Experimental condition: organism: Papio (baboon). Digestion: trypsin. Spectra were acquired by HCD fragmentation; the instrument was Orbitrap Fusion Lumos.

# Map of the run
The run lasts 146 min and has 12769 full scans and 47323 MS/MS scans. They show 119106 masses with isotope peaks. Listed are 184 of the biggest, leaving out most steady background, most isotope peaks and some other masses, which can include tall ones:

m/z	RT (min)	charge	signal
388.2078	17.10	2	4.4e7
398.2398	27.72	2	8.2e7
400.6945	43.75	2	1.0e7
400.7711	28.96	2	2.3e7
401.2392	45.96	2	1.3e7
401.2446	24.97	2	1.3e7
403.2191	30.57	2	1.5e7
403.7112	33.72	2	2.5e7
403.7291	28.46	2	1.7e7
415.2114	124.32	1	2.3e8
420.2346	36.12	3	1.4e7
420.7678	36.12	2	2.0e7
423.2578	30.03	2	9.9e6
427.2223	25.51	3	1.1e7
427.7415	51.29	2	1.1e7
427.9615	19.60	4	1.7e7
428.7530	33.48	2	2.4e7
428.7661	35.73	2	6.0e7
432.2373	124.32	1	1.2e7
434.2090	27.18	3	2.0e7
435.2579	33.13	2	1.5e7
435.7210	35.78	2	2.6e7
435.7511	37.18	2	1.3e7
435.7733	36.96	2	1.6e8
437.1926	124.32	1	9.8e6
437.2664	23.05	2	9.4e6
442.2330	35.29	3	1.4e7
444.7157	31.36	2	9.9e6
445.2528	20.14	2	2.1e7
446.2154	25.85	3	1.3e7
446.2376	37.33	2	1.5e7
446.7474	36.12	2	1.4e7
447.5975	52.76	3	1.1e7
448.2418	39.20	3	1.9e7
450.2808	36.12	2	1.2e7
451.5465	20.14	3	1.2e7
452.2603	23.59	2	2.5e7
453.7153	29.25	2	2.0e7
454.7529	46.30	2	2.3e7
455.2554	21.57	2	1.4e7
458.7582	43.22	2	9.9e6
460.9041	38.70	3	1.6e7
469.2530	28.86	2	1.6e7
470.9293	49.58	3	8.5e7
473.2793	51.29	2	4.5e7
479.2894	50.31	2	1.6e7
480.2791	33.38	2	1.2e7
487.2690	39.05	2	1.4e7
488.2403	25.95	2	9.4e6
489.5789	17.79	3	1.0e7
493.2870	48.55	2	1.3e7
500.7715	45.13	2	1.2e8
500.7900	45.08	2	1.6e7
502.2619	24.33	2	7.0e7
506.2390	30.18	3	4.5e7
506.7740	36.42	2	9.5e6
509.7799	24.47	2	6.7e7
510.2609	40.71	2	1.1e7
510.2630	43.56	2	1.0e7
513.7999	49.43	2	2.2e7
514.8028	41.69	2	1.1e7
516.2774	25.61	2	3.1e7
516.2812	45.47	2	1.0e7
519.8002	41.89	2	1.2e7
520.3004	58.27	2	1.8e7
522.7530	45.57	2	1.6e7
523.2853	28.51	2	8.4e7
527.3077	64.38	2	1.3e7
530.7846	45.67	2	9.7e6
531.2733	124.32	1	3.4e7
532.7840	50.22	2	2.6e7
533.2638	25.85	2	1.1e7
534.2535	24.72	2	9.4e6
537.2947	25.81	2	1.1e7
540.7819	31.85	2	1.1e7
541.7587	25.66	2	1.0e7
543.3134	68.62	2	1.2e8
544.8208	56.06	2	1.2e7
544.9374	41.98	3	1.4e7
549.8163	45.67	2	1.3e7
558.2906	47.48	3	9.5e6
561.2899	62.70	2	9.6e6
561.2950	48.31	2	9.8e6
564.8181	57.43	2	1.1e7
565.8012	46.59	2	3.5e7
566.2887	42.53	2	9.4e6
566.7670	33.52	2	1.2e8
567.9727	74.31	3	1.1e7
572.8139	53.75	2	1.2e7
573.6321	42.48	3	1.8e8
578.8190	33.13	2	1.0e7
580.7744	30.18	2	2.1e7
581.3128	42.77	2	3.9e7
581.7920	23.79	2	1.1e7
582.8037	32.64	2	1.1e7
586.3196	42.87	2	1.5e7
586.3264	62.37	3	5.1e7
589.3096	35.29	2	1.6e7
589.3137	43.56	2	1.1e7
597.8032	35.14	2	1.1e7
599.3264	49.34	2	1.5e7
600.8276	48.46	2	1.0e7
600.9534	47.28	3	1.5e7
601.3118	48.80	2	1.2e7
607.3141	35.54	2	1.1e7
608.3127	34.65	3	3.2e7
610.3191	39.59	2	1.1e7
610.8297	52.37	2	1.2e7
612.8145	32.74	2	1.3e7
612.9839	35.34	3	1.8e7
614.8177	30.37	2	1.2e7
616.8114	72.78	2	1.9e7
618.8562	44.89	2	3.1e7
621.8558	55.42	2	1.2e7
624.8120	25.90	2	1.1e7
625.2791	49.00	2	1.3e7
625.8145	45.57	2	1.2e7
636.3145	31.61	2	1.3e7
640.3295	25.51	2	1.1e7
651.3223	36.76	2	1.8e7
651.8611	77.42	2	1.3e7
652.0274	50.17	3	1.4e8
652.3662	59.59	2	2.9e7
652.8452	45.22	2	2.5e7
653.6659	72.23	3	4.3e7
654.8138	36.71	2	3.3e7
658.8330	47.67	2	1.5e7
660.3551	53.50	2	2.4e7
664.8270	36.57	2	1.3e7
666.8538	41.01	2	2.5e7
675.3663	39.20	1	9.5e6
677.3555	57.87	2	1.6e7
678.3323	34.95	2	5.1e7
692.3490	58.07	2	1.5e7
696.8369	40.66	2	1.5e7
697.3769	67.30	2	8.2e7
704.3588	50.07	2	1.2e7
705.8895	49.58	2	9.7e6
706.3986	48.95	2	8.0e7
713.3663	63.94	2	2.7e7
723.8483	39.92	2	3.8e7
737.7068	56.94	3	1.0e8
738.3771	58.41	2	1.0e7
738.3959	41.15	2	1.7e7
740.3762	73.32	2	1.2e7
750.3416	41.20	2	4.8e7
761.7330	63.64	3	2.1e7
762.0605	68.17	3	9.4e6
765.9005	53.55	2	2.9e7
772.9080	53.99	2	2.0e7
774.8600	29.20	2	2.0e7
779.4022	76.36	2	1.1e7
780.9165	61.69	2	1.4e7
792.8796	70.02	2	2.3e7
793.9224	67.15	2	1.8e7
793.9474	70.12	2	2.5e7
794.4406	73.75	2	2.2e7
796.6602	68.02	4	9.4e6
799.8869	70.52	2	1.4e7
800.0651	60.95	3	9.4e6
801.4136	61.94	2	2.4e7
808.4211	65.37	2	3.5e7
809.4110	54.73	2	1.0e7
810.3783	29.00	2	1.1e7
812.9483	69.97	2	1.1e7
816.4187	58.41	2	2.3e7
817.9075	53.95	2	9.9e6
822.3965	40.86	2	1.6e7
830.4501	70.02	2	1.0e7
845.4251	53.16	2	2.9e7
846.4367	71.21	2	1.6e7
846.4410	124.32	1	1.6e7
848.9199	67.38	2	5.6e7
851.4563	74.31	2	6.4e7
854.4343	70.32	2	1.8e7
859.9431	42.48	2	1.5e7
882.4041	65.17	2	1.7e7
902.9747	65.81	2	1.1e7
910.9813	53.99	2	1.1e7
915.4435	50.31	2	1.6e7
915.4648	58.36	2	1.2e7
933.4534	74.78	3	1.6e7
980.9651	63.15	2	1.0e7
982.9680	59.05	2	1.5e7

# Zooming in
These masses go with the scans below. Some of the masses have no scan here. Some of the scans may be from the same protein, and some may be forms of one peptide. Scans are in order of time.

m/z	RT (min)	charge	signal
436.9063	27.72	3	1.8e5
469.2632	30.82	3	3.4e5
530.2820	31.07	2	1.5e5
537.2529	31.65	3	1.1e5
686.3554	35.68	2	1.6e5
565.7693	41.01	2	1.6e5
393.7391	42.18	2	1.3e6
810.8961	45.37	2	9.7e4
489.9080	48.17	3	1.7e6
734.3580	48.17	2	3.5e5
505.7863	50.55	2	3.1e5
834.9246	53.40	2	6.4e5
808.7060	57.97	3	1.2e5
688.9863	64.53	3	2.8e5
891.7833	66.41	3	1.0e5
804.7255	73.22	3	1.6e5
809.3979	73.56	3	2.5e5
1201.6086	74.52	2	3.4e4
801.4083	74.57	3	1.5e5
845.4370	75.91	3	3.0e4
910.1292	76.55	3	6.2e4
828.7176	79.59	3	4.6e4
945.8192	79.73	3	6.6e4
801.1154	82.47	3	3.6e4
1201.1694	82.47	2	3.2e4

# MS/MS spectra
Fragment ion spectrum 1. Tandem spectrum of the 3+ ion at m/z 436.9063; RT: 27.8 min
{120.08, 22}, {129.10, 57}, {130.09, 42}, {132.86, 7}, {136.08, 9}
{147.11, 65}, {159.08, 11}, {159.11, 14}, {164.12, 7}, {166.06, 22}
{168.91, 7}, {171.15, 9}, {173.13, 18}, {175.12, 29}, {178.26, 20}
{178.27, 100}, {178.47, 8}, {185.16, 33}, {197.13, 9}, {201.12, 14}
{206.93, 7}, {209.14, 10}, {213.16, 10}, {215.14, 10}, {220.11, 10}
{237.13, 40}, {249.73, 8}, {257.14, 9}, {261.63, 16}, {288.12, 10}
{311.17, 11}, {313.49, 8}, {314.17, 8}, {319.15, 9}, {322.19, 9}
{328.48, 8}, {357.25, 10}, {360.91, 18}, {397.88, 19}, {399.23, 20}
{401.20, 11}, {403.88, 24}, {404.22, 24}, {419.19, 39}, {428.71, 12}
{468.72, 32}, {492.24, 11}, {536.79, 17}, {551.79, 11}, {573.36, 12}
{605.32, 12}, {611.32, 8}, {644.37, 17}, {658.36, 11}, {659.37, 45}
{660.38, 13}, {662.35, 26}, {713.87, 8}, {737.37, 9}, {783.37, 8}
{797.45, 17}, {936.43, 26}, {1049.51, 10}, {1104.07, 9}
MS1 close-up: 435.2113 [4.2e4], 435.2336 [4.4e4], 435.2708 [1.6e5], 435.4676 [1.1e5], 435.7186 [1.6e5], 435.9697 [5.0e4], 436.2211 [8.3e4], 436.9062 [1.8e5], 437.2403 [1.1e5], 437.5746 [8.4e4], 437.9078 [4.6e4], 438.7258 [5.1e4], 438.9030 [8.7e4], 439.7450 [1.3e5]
Peak annotations:
- y1, 147.11
- y5, 573.36
- y7, 797.45
- y7++, 399.23
- y9++, 536.79
- y10++, 605.32
- y10+++, 403.88
- b2, 237.13
- b8, 936.43
- b8++, 468.72
- b9, 1049.51
- y1-H2O, 129.10
- y1-NH3, 130.09
- y6-NH3++, 322.19
- a2, 209.14
- internal SAE, 288.12
- internal AEL, 314.17
- internal SAEL, 401.20
- imm(F), 120.08
- y10+++ 13C, 404.22
Best hit: VHFQHSAELIK (very high, 99%)

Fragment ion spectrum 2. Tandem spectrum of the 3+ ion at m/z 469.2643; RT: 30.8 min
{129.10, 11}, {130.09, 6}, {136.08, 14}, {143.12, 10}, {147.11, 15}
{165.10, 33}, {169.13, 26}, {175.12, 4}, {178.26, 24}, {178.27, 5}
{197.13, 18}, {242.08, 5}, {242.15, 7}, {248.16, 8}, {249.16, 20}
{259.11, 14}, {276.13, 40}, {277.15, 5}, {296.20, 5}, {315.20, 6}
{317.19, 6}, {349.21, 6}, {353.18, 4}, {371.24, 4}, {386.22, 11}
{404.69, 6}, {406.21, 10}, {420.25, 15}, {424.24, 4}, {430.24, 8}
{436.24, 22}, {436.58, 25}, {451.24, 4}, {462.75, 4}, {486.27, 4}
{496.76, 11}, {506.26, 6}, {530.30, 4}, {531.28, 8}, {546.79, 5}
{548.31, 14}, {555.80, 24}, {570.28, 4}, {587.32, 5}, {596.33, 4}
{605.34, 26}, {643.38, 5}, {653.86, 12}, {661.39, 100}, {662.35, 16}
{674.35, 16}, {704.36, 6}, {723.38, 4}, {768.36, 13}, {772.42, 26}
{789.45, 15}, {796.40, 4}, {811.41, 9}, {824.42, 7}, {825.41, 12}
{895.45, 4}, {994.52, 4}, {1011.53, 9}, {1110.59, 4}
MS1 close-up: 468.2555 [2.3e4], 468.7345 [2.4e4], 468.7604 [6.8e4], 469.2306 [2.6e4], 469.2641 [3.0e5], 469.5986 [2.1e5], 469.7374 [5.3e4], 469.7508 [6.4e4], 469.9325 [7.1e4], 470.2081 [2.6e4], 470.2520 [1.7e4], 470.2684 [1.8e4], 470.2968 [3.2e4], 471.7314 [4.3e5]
Peak annotations:
- y1, 147.11
- y3, 315.20
- y5, 486.27
- y6, 587.32
- y7, 674.35
- y8, 811.41
- y8++, 406.21
- y9++, 462.75
- y10, 1011.53
- y10++, 506.26
- y11, 1110.59
- y11++, 555.80
- y12++, 605.34
- y13++, 653.86
- y13+++, 436.24
- b2, 197.13
- b3, 296.20
- y1-H2O, 129.10
- y1-NH3, 130.09
- y6-NH3, 570.28
- y11-H2O++, 546.79
- y12-H2O++, 596.33
- a2, 169.13
- y13+++ 13C, 436.58
Best hit: VPVVSLHSTGNPAK (very high, 99%)

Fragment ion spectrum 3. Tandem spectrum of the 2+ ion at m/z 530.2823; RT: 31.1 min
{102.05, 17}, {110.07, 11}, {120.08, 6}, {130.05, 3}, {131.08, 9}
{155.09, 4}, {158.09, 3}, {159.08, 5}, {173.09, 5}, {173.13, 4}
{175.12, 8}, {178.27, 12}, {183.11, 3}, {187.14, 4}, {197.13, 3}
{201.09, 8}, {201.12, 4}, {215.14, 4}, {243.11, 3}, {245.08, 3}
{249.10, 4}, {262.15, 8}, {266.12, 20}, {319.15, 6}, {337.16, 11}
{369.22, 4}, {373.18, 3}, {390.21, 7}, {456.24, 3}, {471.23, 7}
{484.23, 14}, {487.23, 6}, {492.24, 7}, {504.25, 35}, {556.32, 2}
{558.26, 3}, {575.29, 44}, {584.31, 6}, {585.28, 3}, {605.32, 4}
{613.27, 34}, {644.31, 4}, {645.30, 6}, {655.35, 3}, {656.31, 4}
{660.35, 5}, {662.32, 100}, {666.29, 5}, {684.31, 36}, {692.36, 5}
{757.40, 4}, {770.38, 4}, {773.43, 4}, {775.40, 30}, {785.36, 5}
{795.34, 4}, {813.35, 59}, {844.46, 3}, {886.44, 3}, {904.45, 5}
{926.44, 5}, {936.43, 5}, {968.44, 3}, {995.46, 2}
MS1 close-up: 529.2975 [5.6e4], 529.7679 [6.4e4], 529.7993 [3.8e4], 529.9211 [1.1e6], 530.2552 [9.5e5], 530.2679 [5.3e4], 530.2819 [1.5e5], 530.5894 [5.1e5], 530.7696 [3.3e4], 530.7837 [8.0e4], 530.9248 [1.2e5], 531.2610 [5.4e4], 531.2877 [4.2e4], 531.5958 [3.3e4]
Peak annotations:
- y5, 660.35
- y6, 773.43
- b2, 159.08
- a2, 131.08
Best hit: SAQLAQWQK (moderate, 65%)
Probably mixed in: HQAFEAELSANQSR, 3+, precursor 529.92. Ions: y1 175.12, y2 262.15, b2 266.12, b3 337.16, y3 390.21, b4 484.23, y4 504.25, y5 575.29, b5 613.27, y6 662.32, b6 684.31, y7 775.40, b7 813.35, y8 904.45, b8 926.44

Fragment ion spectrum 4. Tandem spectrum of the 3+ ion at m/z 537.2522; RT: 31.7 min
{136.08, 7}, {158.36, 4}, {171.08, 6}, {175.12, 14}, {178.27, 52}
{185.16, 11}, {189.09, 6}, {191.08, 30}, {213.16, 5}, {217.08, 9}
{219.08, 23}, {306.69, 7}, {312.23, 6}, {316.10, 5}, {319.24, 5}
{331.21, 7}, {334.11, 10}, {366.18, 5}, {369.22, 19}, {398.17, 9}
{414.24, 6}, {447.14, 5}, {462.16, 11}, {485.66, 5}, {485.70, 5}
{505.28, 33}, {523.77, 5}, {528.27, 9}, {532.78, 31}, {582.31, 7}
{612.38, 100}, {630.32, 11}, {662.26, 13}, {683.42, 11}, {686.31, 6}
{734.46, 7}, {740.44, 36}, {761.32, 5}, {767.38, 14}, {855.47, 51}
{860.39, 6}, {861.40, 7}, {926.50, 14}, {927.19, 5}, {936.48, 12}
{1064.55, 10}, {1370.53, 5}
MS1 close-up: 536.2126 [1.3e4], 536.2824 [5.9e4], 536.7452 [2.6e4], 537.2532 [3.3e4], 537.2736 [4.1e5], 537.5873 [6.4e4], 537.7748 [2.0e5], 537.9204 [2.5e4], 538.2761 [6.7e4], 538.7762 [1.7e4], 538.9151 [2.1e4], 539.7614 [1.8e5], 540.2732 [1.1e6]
Peak annotations:
- y1, 175.12
- y4, 414.24
- y6, 630.32
- y7, 767.38
- y10, 1064.55
- y10++, 532.78
- y11++, 582.31
- b2, 217.08
- b4, 447.14
- y10-H2O++, 523.77
- a2, 189.09
Best hit: TDDDVPSLHSEPAAR (very high, 99%)
Probably mixed in: M(+15.99)ADGAPLAGVR, 2+, precursor 537.27. Ions: b2 219.08, y3 331.21, b3 334.11, b5 462.16, y6 612.38, y7 683.42, y8 740.44, y9 855.47, y10 926.50

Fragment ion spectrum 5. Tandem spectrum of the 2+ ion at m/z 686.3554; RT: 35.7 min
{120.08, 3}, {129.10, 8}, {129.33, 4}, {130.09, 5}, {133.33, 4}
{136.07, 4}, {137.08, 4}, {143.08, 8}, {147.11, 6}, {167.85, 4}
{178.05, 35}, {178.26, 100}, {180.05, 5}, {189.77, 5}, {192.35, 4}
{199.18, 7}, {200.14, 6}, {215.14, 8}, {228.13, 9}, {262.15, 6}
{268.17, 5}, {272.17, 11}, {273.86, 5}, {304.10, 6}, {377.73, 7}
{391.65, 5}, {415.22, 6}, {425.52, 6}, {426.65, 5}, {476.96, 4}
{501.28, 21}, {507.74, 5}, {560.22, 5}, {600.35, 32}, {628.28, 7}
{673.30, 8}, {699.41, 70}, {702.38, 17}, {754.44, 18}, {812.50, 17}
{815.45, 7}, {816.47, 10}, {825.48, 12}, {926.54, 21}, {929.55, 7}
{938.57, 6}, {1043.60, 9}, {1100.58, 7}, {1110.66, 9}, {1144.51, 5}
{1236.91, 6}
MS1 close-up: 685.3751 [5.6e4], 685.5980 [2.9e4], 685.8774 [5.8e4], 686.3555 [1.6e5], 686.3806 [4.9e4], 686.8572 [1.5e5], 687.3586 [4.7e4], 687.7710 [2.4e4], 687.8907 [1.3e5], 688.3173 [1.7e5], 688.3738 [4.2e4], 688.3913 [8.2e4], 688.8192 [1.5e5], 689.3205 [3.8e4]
Peak annotations:
- y2, 272.17
- y4, 501.28
- y5, 600.35
- y6, 699.41
- y7, 812.50
- y8, 926.54
- y9, 1100.58
- b2, 143.08
- b5, 560.22
- b6, 673.30
Best hit: AAEC(+71.04)NIVVTQPR (high, 90%)

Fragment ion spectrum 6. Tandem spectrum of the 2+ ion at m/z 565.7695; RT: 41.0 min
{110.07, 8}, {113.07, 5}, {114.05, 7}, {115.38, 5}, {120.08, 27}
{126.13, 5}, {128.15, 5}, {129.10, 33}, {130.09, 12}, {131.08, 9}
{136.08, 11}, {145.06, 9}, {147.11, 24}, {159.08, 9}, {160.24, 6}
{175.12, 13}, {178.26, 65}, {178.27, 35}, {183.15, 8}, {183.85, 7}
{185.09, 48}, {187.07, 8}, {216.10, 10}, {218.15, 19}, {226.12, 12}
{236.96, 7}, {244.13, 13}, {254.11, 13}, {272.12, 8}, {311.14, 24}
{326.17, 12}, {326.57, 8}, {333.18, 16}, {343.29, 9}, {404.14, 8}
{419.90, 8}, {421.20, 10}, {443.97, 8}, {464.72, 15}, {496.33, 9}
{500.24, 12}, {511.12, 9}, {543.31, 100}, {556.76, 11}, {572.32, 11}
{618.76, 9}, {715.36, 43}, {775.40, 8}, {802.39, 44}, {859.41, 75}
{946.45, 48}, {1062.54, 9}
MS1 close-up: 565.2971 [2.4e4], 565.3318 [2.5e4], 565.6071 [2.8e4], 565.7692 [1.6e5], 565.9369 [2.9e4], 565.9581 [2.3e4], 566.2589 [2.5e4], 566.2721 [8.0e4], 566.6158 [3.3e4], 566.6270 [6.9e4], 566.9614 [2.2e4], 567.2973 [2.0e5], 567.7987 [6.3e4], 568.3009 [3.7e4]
Peak annotations:
- y1, 147.11
- y2, 218.15
- y3, 333.18
- y5, 543.31
- y7, 715.36
- y8, 802.39
- y9, 859.41
- y10, 946.45
- b1, 114.05
- b2, 185.09
- b3, 272.12
- y1-H2O, 129.10
- y1-NH3, 130.09
- y9-H2O++, 421.20
- y10-H2O++, 464.72
- y11-H2O++, 500.24
- b3-H2O, 254.11
- b4-H2O, 311.14
- a3, 244.13
- prec-H2O++, 556.76
- internal AS-CO, 131.08
- internal SG, 145.06
- internal AS, 159.08
- internal DA, 187.07
- internal ASG, 216.10
- internal DPL, 326.17
Best hit: (+42.01)-AASGSGDPLDAK (very high, 99%)

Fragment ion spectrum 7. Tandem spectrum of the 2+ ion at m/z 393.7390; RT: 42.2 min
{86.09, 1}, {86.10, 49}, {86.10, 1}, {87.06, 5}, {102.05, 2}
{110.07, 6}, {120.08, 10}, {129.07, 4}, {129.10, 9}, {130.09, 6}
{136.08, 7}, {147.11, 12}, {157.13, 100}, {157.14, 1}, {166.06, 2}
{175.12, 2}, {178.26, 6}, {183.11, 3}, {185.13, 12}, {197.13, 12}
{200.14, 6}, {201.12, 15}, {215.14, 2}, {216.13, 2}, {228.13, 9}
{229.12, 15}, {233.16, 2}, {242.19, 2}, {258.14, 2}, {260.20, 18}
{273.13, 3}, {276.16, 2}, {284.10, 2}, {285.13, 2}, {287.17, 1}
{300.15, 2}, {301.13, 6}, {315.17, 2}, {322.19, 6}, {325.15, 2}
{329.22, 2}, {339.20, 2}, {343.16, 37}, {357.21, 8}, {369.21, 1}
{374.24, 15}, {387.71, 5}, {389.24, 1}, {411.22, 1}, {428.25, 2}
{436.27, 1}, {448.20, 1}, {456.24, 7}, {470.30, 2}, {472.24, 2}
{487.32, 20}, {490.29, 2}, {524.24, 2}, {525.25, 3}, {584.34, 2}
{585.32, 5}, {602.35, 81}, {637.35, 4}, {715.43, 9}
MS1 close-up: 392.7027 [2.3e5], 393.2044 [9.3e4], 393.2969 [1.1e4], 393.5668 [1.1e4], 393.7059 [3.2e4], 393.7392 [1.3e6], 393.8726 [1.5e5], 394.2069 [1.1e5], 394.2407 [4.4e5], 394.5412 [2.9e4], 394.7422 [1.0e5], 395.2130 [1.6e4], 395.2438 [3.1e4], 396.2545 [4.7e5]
Peak annotations:
- y1, 147.11
- y2, 260.20
- y3, 374.24
- y4, 487.32
- y5, 602.35
- y6, 715.43
- b2, 185.13
- b3, 300.15
- y1-H2O, 129.10
- y1-NH3, 130.09
- y2-H2O, 242.19
- y3-NH3, 357.21
- y4-NH3, 470.30
- y5-H2O, 584.34
- y5-NH3, 585.32
- a2, 157.13
- internal LN-CO, 200.14
- internal LD-CO, 201.12
- internal LN, 228.13
- internal LD, 229.12
- internal DLN, 343.16
- internal LDLN, 456.24
- imm(L/I), 86.10
- imm(N), 87.06
Best hit: ALDLNLK (low, 60%) or ALDINIK (very low, 30%)

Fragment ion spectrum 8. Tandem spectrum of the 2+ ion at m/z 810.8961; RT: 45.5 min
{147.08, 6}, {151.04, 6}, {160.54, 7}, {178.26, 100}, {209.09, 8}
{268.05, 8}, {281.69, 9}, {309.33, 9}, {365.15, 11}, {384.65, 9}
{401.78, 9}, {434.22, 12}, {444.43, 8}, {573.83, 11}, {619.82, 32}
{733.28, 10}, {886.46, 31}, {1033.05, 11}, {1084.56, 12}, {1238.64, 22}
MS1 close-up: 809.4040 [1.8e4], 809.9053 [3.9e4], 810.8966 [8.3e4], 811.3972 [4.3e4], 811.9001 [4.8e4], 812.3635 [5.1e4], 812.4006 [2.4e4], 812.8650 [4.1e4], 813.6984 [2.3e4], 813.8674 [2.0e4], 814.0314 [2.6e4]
Peak annotations:
- y4, 434.22
- y8, 886.46
- y10, 1084.56
- y12, 1238.64
- y12++, 619.82
- b2, 209.09
- b4-H2O, 365.15
Best hit: (-17.03)-QPSSPGPTPQNLSEAK (high, 90%)

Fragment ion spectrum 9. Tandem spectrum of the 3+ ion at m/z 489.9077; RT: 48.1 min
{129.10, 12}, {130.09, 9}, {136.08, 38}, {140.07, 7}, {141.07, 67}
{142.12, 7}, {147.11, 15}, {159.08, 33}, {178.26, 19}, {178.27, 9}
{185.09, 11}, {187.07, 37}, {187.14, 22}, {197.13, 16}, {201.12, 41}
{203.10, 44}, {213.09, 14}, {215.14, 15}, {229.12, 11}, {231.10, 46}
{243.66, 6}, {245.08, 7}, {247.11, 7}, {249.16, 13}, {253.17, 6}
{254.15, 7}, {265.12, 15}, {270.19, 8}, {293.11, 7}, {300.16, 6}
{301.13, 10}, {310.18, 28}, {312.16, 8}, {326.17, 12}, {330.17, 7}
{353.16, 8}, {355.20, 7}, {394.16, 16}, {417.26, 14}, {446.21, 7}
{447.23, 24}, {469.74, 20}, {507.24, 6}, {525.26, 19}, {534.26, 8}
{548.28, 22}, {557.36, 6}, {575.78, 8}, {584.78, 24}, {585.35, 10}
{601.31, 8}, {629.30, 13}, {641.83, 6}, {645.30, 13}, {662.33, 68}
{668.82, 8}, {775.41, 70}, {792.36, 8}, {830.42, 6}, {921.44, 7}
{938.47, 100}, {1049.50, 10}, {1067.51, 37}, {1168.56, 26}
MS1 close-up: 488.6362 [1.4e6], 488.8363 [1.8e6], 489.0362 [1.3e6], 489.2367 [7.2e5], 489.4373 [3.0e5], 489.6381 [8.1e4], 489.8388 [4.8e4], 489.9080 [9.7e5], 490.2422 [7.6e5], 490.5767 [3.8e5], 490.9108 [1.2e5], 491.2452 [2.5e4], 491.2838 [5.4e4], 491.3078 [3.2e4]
Peak annotations:
- y1, 147.11
- y2, 310.18
- y3, 447.23
- y4, 548.28
- y5, 662.33
- y6, 775.41
- y7, 938.47
- y7++, 469.74
- y8, 1067.51
- y8++, 534.26
- y9, 1168.56
- y9++, 584.78
- b2, 187.07
- b3, 300.16
- y1-H2O, 129.10
- y1-NH3, 130.09
- y5-NH3, 645.30
- y7-NH3, 921.44
- y8-H2O, 1049.50
- y8-H2O++, 525.26
- y9-H2O++, 575.78
- a2, 159.08
- internal LT-CO, 187.14
- internal LT-H2O, 197.13
- internal DL-CO, 201.12
- internal TE-CO, 203.10
- internal TE-H2O, 213.09
- internal LT, 215.14
- internal DL, 229.12
- internal TE, 231.10
- internal EY-CO, 265.12
- internal EY, 293.11
- internal HY, 301.13
- internal DLT-H2O, 312.16
- internal DLT, 330.17
- internal NTH, 353.16
- internal TEY, 394.16
- internal LTEY, 507.24
- imm(Y), 136.08
Best hit: ADLTEYLNTHYK (very high, 99%)

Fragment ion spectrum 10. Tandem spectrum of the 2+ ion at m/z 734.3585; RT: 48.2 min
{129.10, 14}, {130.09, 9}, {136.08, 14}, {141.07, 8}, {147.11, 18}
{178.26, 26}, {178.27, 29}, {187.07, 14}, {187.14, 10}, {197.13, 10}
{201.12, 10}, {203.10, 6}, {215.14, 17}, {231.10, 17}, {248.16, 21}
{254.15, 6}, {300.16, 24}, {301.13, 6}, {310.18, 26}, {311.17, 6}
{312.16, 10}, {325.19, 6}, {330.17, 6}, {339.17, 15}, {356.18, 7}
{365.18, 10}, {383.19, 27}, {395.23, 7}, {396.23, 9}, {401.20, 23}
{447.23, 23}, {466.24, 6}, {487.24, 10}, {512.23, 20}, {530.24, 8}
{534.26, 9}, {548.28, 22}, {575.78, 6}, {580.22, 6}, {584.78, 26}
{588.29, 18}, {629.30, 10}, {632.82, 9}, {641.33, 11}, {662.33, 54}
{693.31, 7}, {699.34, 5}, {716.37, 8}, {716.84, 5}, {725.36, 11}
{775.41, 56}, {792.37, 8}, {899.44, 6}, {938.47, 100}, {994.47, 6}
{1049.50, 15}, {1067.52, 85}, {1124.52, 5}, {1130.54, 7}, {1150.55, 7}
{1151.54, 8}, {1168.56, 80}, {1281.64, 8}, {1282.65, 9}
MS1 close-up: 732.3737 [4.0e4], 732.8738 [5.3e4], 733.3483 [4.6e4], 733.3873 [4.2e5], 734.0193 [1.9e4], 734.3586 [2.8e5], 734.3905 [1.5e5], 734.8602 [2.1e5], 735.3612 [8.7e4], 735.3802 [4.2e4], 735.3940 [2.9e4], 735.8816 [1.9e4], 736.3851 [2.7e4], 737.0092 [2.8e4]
The same neutral mass as scan 9, at another charge and at about the same time. The peaks in common include that scan's y4, y5, y6, y7, y8, y8++, y9 and y9++.
Peak annotations:
- y1, 147.11
- y2, 310.18
- y3, 447.23
- y4, 548.28
- y5, 662.33
- y6, 775.41
- y7, 938.47
- y8, 1067.52
- y8++, 534.26
- y9, 1168.56
- y9++, 584.78
- y10, 1281.64
- y10++, 641.33
- b2, 187.07
- b3, 300.16
- b4, 401.20
- b5, 530.24
- b6, 693.31
- y1-H2O, 129.10
- y1-NH3, 130.09
- y8-H2O, 1049.50
- y9-H2O, 1150.55
- y9-NH3, 1151.54
- y9-H2O++, 575.78
- b4-H2O, 383.19
- b5-H2O, 512.23
- prec-H2O++, 725.36
- internal LT-CO, 187.14
- internal LT-H2O, 197.13
- internal TE-CO, 203.10
- internal LT, 215.14
- internal TE, 231.10
- internal HY, 301.13
- internal DLT-H2O, 312.16
- internal DLT, 330.17
- internal LNTH, 466.24
- imm(Y), 136.08
- y10 13C, 1282.65
Best hit: ADLTEYLNTHYK (very high, 99%)

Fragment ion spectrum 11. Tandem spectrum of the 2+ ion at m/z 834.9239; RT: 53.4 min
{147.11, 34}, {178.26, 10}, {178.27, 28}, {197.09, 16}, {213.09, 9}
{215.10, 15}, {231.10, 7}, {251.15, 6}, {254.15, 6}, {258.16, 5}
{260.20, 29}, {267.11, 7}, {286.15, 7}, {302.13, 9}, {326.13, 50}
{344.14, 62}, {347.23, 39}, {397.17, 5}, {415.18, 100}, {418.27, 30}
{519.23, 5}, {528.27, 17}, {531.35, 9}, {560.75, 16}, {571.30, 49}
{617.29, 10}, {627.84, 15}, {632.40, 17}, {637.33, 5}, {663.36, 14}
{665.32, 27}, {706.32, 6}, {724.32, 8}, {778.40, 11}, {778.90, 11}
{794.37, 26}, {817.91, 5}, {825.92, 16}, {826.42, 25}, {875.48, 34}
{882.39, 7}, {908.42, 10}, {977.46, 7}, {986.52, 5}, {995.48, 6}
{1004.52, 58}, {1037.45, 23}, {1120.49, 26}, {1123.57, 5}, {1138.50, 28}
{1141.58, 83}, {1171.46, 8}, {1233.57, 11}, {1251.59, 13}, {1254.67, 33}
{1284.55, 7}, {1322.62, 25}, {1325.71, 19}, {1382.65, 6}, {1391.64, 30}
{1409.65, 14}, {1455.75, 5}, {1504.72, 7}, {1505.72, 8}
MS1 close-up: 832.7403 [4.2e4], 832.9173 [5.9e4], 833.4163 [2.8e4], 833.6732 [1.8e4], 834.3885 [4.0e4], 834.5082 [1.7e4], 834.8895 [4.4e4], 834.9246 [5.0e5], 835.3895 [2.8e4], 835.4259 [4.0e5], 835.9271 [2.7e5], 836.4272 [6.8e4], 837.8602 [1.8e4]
Peak annotations:
- y1, 147.11
- y2, 260.20
- y3, 347.23
- y4, 418.27
- y5, 531.35
- y6, 632.40
- y8, 875.48
- y9, 1004.52
- y10, 1141.58
- y10++, 571.30
- y11, 1254.67
- y11++, 627.84
- y12, 1325.71
- y12++, 663.36
- y14++, 778.40
- b2, 215.10
- b3, 344.14
- b4, 415.18
- b5, 528.27
- b6, 665.32
- b7, 794.37
- b9, 1037.45
- b9++, 519.23
- b10, 1138.50
- b11, 1251.59
- b12, 1322.62
- b13, 1409.65
- y9-H2O, 986.52
- y10-H2O, 1123.57
- b2-H2O, 197.09
- b3-H2O, 326.13
- b4-H2O, 397.17
- b10-H2O, 1120.49
- b10-H2O++, 560.75
- b11-H2O, 1233.57
- b11-H2O++, 617.29
- b13-H2O, 1391.64
- b14-H2O, 1504.72
- a6, 637.33
- prec-H2O++, 825.92
- prec-NH3++, 826.42
- internal TE-H2O, 213.09
- internal TE, 231.10
- internal LH, 251.15
- internal HE, 267.11
- internal TEA, 302.13
- y14++ 13C, 778.90
- b14-H2O 13C, 1505.72
Best hit: (+42.01)-ATEALHENETLASLK (very high, 99%)

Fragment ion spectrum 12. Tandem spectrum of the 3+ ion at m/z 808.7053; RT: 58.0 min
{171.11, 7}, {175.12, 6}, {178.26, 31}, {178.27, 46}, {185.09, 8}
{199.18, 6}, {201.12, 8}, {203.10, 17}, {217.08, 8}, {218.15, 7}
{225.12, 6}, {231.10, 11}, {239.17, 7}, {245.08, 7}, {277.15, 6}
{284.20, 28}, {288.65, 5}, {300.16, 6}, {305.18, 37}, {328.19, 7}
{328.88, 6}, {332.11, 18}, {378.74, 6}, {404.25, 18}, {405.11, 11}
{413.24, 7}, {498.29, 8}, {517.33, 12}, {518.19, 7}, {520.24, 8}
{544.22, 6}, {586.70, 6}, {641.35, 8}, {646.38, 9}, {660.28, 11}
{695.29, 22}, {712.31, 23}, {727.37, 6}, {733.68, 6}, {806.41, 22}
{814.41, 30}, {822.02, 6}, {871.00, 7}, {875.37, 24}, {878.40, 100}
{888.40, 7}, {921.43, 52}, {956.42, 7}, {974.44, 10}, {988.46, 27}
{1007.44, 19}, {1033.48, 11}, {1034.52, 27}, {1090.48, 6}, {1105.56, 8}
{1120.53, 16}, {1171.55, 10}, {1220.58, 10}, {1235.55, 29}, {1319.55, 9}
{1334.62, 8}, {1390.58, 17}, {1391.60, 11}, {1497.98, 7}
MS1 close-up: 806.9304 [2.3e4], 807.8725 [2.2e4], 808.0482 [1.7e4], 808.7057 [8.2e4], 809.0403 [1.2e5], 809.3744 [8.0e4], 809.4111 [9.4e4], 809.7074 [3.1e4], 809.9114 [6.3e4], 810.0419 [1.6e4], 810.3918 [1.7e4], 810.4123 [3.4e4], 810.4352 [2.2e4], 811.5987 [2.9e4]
Peak annotations:
- y2, 218.15
- y3, 305.18
- y4, 404.25
- y5, 517.33
- y6, 646.38
- y7, 806.41
- y8, 921.43
- y9, 1034.52
- y10, 1105.56
- y11, 1220.58
- b6, 712.31
- b7, 875.37
- b8, 988.46
- b11, 1319.55
- b11++, 660.28
- y2-NH3, 201.12
- internal DAL, 300.16
- internal SED, 332.11
- internal DC(+57.02)E, 405.11
- internal LDC(+57.02)E, 518.19
Best hit: TE(+14.02)GC(+57.02)HIYLSEDALDC(+57.02)EIVSAK (low, 45%)

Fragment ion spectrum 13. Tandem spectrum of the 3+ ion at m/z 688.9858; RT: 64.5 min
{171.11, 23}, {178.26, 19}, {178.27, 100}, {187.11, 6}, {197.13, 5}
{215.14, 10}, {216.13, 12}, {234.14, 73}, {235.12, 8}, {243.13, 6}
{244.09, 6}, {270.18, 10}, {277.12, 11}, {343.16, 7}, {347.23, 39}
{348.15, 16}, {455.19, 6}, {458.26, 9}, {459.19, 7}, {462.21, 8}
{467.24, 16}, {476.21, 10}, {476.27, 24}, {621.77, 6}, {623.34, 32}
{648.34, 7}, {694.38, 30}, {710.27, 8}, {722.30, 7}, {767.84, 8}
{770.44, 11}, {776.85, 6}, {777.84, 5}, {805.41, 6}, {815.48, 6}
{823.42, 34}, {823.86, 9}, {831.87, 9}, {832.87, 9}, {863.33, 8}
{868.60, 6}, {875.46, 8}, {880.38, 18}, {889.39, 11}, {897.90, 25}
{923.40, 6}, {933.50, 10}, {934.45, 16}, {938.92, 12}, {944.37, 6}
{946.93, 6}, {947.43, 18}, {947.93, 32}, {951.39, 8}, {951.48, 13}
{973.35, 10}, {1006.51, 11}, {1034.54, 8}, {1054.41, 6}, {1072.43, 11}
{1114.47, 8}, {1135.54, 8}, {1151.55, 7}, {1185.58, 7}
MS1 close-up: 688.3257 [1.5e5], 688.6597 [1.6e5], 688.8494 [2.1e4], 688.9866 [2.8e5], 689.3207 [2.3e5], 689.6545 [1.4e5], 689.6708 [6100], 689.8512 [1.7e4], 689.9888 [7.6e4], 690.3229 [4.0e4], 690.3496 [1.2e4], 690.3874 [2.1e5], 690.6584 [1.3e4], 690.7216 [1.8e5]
Peak annotations:
- y2, 234.14
- y3, 347.23
- y4, 476.27
- y5, 623.34
- y6, 694.38
- y7, 823.42
- y8, 951.48
- y10, 1185.58
- b2, 171.11
- b3, 270.18
- b8, 880.38
- b10, 1114.47
- y2-H2O, 216.13
- y4-H2O, 458.26
- y7-H2O, 805.41
- y8-NH3, 934.45
- y8-H2O++, 467.24
- y15-H2O++, 889.39
- y16-H2O++, 938.92
- internal EI-CO, 215.14
- internal EI, 243.13
- internal FE, 277.12
- internal EAF, 348.15
- internal QEAF, 476.21
Best hit: GIVDQSQQAYQEAFEISK, carrying an aluminium ion in place of three protons (+23.958 Da) at an undetermined site (high, 90%)

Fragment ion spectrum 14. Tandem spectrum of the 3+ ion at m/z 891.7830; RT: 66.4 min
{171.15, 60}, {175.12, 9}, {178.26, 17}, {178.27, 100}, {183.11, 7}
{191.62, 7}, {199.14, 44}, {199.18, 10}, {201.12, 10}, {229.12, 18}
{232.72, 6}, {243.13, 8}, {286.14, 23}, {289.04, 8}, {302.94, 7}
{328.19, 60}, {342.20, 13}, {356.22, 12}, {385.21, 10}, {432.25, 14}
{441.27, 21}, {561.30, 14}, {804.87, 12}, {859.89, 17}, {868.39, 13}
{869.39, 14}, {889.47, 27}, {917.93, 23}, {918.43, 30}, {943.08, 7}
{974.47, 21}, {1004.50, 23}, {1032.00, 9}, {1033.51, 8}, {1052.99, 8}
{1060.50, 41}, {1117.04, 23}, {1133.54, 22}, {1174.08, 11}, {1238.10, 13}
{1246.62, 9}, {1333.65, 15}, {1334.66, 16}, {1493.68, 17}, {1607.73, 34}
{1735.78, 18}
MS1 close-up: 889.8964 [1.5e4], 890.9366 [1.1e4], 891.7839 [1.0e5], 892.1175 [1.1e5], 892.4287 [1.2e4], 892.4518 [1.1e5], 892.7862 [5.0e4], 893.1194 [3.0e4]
Peak annotations:
- y1, 175.12
- y3, 432.25
- y4, 561.30
- y7, 889.47
- y8, 1004.50
- y9, 1133.54
- y10, 1246.62
- y11, 1333.65
- y12, 1493.68
- y13, 1607.73
- y14, 1735.78
- y14++, 868.39
- y15++, 917.93
- y16++, 974.47
- y18++, 1060.50
- y19++, 1117.04
- y21++, 1238.10
- b2, 199.14
- b3, 328.19
- b4, 441.27
- y14-NH3++, 859.89
- a2, 171.15
- internal SL-H2O, 183.11
- internal SL, 201.12
- internal VE, 229.12
- internal EL, 243.13
- internal LGD, 286.14
- internal VEL, 342.20
- internal ELL, 356.22
- internal GDIV, 385.21
- y15++ 13C, 918.43
- y11 13C, 1334.66
Best hit: VVELLGDIVQNC(+57.02)SLEDSQIEKER (very high, 99%)

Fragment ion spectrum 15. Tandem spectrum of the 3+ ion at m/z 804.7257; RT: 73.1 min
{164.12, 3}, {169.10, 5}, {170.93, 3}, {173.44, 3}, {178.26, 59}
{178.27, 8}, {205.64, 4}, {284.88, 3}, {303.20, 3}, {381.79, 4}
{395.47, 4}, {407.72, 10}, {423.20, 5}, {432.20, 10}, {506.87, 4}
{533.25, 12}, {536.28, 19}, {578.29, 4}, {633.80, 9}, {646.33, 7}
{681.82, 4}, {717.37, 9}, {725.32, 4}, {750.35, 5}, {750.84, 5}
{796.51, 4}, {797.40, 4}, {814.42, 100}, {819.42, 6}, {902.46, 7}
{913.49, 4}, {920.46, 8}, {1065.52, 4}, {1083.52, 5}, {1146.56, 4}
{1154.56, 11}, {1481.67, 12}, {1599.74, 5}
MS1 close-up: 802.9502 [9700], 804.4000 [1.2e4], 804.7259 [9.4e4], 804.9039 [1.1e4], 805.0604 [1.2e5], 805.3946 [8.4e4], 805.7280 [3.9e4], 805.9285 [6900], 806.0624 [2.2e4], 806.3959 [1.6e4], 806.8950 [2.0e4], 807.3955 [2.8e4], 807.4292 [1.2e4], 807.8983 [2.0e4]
Peak annotations:
- y3, 432.20
- y4, 533.25
- y5, 646.33
- y6, 717.37
- y7, 814.42
- y7++, 407.72
- y8, 913.49
- b4, 423.20
- b5, 536.28
- b7, 819.42
- b8, 920.46
- b9, 1083.52
- b10, 1154.56
- b13++, 750.35
- b8-H2O, 902.46
- b9-H2O, 1065.52
- b13-H2O, 1481.67
- internal PA, 169.10
- b13++ 13C, 750.84
Best hit: HLGDIPWTYAEDTVPALTPC(+57.02)R (very high, 99%)

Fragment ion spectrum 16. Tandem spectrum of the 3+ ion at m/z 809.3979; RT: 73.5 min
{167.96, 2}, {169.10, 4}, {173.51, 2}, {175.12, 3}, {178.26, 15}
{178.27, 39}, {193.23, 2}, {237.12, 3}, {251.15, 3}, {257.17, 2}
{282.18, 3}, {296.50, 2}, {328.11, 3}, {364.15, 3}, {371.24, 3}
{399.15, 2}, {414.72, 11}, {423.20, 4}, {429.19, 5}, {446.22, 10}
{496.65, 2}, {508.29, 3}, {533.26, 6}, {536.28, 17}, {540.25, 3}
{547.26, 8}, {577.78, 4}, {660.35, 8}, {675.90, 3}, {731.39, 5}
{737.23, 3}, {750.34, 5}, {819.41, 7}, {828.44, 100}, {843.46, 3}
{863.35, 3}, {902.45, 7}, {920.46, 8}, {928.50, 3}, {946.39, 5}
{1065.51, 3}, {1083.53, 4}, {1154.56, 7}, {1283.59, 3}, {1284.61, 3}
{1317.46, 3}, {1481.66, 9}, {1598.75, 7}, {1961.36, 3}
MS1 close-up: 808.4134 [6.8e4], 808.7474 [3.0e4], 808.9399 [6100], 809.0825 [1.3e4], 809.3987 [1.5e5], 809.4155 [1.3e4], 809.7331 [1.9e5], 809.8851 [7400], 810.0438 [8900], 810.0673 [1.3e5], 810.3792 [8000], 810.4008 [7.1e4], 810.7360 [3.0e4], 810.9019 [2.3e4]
Relative to scan 15, this peptide measures about 14.02 Da heavier. Shared peaks include scan 15's b4, b5, b7, b8, b9, b10 and b13++. Moved by the same mass: scan 15's y3 to 446.22, y4 to 547.26, y5 to 660.35, y6 to 731.39, y7 to 828.44.
Peak annotations:
- y1, 175.12
- y3, 446.22
- y4, 547.26
- y5, 660.35
- y6, 731.39
- y7, 828.44
- y7++, 414.72
- b2, 251.15
- b4, 423.20
- b5, 536.28
- b7, 819.41
- b8, 920.46
- b9, 1083.53
- b10, 1154.56
- b10++, 577.78
- b13++, 750.34
- b14, 1598.75
- y3-NH3, 429.19
- b8-H2O, 902.45
- b9-H2O, 1065.51
- b9-H2O++, 533.26
- b13-H2O, 1481.66
- a5, 508.29
- internal PA, 169.10
- internal PAL, 282.18
- internal YAE, 364.15
Best hit: HLGDIPWTYAEDTVPALTPC(+71.04)R (moderate, 75%)

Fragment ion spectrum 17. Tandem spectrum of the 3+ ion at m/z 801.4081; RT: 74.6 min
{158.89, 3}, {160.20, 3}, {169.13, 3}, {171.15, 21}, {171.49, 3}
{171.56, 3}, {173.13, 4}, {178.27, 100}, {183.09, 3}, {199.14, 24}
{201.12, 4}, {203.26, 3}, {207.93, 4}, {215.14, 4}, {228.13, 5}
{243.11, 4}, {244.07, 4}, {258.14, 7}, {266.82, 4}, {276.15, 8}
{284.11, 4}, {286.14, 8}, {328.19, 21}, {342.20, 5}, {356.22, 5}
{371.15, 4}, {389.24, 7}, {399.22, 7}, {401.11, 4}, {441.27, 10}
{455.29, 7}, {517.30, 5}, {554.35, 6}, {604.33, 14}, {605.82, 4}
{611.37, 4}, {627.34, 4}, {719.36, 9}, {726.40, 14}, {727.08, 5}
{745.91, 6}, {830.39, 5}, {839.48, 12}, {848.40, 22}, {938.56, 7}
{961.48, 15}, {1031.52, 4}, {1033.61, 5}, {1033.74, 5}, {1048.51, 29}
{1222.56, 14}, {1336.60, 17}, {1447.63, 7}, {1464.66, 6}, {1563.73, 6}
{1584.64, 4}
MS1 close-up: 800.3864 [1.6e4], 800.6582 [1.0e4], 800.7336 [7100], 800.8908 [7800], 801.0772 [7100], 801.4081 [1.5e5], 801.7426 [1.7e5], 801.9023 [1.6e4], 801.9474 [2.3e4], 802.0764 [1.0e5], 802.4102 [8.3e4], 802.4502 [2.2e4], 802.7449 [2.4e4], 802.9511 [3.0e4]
Compared with scan 14, the neutral mass is about 271.12 Da lighter. The peaks in common include scan 14's b2, b3 and b4. Shifted by that mass: scan 14's y12 to 1222.56 (y10 here), y13 to 1336.60 (y11 here), y14 to 1464.66 (y12 here).
Peak annotations:
- y2, 276.15
- y3, 389.24
- y4, 517.30
- y5, 604.33
- y6, 719.36
- y7, 848.40
- y8, 961.48
- y9, 1048.51
- y10, 1222.56
- y11, 1336.60
- y12, 1464.66
- y13, 1563.73
- b2, 199.14
- b3, 328.19
- b4, 441.27
- b5, 554.35
- b6, 611.37
- b7, 726.40
- b8, 839.48
- b9, 938.56
- y2-H2O, 258.14
- y7-H2O, 830.39
- y12-NH3, 1447.63
- a2, 171.15
- internal SL-CO, 173.13
- internal SL, 201.12
- internal VQ, 228.13
- internal QN, 243.11
- internal LGD, 286.14
- internal VEL, 342.20
- internal ELL, 356.22
- internal LLGD, 399.22
- internal VELL, 455.29
Best hit: VVELLGDIVQNC(+71.04)SLEDSQIEK (high, 90%)

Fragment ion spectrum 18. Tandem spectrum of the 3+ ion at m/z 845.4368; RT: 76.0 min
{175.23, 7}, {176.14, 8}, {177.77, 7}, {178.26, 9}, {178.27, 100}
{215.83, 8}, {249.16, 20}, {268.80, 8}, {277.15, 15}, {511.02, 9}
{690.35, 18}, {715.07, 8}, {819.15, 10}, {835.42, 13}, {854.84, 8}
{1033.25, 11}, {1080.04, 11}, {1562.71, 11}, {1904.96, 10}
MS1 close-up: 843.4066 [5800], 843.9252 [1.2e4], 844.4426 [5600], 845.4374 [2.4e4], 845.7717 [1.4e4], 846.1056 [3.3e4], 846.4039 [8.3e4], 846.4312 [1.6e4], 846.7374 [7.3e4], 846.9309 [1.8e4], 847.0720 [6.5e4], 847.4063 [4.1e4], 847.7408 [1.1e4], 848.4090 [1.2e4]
Peak annotations:
- y6, 690.35
- y15++, 835.42
- y19++, 1080.04
- b2, 277.15
- a2, 249.16
Best hit: LYVVNLYGPTHTLELMPPDSFK (low, 60%)

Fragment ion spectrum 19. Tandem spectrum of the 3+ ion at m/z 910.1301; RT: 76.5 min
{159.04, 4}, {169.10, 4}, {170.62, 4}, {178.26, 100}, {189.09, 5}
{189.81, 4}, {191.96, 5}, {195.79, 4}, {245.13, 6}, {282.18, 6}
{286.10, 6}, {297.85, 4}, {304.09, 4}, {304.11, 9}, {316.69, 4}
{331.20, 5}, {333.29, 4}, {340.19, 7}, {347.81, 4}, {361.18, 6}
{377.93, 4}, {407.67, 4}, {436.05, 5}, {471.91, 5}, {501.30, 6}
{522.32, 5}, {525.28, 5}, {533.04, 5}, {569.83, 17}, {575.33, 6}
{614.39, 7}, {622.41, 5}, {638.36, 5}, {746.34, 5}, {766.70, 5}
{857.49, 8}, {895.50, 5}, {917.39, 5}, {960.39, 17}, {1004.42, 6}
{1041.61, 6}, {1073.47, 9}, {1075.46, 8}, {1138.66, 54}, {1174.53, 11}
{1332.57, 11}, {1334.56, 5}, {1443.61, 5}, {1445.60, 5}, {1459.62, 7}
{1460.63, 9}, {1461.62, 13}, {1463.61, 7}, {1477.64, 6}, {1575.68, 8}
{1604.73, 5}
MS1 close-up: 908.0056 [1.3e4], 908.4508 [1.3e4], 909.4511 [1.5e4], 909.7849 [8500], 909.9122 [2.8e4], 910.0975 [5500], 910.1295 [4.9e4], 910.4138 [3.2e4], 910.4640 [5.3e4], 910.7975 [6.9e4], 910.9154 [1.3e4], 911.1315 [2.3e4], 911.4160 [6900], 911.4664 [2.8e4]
Peak annotations:
- y3, 331.20
- y5, 501.30
- y6, 614.39
- y8, 857.49
- y10, 1041.61
- y11, 1138.66
- y11++, 569.83
- b8, 917.39
- b9, 1004.42
- b10, 1075.46
- b11, 1174.53
- b14, 1477.64
- b14-H2O, 1459.62
- internal IPA, 282.18
- internal SES-H2O, 286.10
- internal SES, 304.11
- internal PALGW, 525.28
- internal PALGWI, 638.36
- b14-H2O 13C, 1460.63
Best hit: GSNM(+15.99)FNHLSAVSESIPALGWIAVSPK (high, 90%)

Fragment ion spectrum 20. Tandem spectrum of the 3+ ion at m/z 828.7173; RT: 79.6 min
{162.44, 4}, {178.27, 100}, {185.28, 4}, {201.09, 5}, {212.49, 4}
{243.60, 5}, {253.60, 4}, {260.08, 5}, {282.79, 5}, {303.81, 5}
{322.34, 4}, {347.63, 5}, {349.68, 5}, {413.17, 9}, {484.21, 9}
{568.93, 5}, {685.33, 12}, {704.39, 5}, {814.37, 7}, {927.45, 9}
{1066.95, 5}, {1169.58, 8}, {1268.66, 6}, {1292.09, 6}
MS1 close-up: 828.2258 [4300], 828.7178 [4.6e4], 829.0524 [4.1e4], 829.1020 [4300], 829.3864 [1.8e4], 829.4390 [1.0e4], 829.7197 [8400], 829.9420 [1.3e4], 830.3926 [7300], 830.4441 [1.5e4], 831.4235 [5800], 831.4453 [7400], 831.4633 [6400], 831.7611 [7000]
Peak annotations:
- y5, 685.33
- y6, 814.37
- y7, 927.45
- y9, 1169.58
- y10, 1268.66
- b2, 201.09
- b4-H2O, 413.17
- b5-H2O, 484.21
Best hit: (+42.01)-SAETASGPTEDQVEILEYNFNK (high, 90%)

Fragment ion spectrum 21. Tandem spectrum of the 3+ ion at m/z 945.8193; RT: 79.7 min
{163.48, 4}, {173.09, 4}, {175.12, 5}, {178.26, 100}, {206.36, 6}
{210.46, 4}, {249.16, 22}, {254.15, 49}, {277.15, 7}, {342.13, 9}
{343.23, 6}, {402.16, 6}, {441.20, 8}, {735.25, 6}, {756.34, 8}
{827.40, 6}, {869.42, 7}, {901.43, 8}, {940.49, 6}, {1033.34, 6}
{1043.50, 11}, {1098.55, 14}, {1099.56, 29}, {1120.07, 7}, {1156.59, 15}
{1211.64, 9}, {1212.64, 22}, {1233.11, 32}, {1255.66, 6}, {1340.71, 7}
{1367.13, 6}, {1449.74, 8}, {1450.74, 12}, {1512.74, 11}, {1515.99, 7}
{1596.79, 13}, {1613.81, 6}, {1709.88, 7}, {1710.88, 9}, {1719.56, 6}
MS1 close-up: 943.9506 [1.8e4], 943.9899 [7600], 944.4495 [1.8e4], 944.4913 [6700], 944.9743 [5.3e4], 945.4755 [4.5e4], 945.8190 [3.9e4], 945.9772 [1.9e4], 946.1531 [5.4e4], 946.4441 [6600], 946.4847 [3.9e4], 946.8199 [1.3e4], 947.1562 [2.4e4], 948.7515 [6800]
Peak annotations:
- y1, 175.12
- y8, 901.43
- y10, 1043.50
- y11, 1156.59
- y12, 1255.66
- y14, 1449.74
- y15, 1596.79
- y16, 1709.88
- y21++, 1120.07
- b2, 173.09
- b24++, 1233.11
- b3-H2O, 254.15
- internal PED, 342.13
- internal VPED, 441.20
- y14 13C, 1450.74
- y16 13C, 1710.88
Best hit: ATVVPEDVSEVIFGHVLAAGC(+71.04)GQNPVR (very low, 35%)

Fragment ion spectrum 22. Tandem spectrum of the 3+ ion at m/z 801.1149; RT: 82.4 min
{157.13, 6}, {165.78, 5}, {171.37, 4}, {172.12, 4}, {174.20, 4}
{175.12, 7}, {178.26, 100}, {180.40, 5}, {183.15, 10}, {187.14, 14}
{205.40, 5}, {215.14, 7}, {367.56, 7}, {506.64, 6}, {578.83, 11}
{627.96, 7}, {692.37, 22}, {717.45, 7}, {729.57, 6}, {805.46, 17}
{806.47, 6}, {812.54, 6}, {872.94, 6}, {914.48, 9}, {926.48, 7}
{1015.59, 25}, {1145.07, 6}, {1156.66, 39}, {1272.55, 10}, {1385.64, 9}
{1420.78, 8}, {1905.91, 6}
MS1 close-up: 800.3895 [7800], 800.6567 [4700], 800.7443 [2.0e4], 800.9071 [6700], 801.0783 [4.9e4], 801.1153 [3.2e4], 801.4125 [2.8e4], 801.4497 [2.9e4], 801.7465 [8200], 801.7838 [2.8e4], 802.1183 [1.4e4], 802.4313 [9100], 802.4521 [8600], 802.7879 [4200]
Peak annotations:
- y7, 717.45
- y11, 1156.66
- y11++, 578.83
- y16++, 806.47
- b2, 215.14
- a2, 187.14
Best hit: TIIGSFNGALATVPVQDLGSTVIK (low, 60%)

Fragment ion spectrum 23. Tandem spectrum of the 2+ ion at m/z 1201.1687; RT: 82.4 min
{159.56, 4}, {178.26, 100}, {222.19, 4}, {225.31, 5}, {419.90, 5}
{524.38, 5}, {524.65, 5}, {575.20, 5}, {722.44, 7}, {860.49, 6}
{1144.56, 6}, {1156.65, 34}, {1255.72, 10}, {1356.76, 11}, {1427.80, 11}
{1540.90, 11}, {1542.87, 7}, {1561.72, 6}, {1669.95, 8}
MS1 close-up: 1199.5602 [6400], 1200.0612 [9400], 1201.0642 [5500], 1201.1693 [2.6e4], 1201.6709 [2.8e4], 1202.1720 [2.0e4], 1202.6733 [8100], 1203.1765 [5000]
Peak annotations:
- y11, 1156.65
- y12, 1255.72
- y13, 1356.76
- y14, 1427.80
- y15, 1540.90
Best hit: TIIGSFNGALATVPVQDLGSTVIK (low, 60%)

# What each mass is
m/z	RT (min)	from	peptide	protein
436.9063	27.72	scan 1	VHFQHSAELIK	DPP10
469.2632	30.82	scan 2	VPVVSLHSTGNPAK	DPP10
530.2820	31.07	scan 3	SAQLAQWQK (uncertain)	Cytochrome c oxidase assembly factor 3 (A0A2I3MGF0), if the peptide is right
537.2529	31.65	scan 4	TDDDVPSLHSEPAAR	GRM5
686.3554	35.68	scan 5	AAEC(+71.04)NIVVTQPR	DHX9
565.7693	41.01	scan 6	(+42.01)-AASGSGDPLDAK	Cytochrome c oxidase assembly factor 3 (A0A2I3MGF0)
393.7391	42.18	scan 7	ALDLNLK (I or L uncertain)	Cytochrome b-c1 complex subunit 7 (A0A2I3MSB6)
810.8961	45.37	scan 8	(-17.03)-QPSSPGPTPQNLSEAK	CDK5RAP1
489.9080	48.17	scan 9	ADLTEYLNTHYK	UQCRC1
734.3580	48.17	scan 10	ADLTEYLNTHYK	UQCRC1
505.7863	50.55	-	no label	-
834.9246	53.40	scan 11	(+42.01)-ATEALHENETLASLK	Guanine nucleotide-binding protein subunit beta-5 (A0A2I3LHQ9)
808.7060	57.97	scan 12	TE(+14.02)GC(+57.02)HIYLSEDALDC(+57.02)EIVSAK (only a guess)	CAP2, if the peptide is right
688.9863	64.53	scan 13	GIVDQSQQAYQEAFEISK and an aluminium ion in place of three protons (+23.958 Da), position not fixed by the fragments	14-3-3 domain-containing protein (A0A096NQ71)
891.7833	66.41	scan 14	VVELLGDIVQNC(+57.02)SLEDSQIEKER	UQCRC1
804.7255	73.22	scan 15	HLGDIPWTYAEDTVPALTPC(+57.02)R	UQCRC1
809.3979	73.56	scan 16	HLGDIPWTYAEDTVPALTPC(+71.04)R (uncertain)	UQCRC1, if the peptide is right
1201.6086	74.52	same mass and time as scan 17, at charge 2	VVELLGDIVQNC(+71.04)SLEDSQIEK	UQCRC1
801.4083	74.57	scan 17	VVELLGDIVQNC(+71.04)SLEDSQIEK	UQCRC1
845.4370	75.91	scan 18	LYVVNLYGPTHTLELMPPDSFK (uncertain)	DPP10, if the peptide is right
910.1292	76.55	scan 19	GSNM(+15.99)FNHLSAVSESIPALGWIAVSPK	CAP2
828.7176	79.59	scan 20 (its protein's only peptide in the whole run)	(+42.01)-SAETASGPTEDQVEILEYNFNK	HOPX (rests on one peptide)
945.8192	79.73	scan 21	ATVVPEDVSEVIFGHVLAAGC(+71.04)GQNPVR (only a guess)	ACAT2, if the peptide is right
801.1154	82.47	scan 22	TIIGSFNGALATVPVQDLGSTVIK (uncertain)	ACAT2, if the peptide is right
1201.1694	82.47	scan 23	TIIGSFNGALATVPVQDLGSTVIK (uncertain)	ACAT2, if the peptide is right

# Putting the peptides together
- Scans 1 and 2: 2 peptides of Dipeptidyl peptidase like 10 (DPP10, A0A2I3N9R2, Papio anubis). These scans cover residues 502-515 and 734-744 of its 800 residues. Scan 18 may belong here too.
- Scans 9, 10, 14, 15 and 17: 4 peptides of Cytochrome b-c1 complex subunit 1, mitochondrial (UQCRC1, A0A096MPR9, Papio anubis). These scans cover residues 143-165, 214-225 and 249-269 of its 480 residues. Scan 16 may belong here too.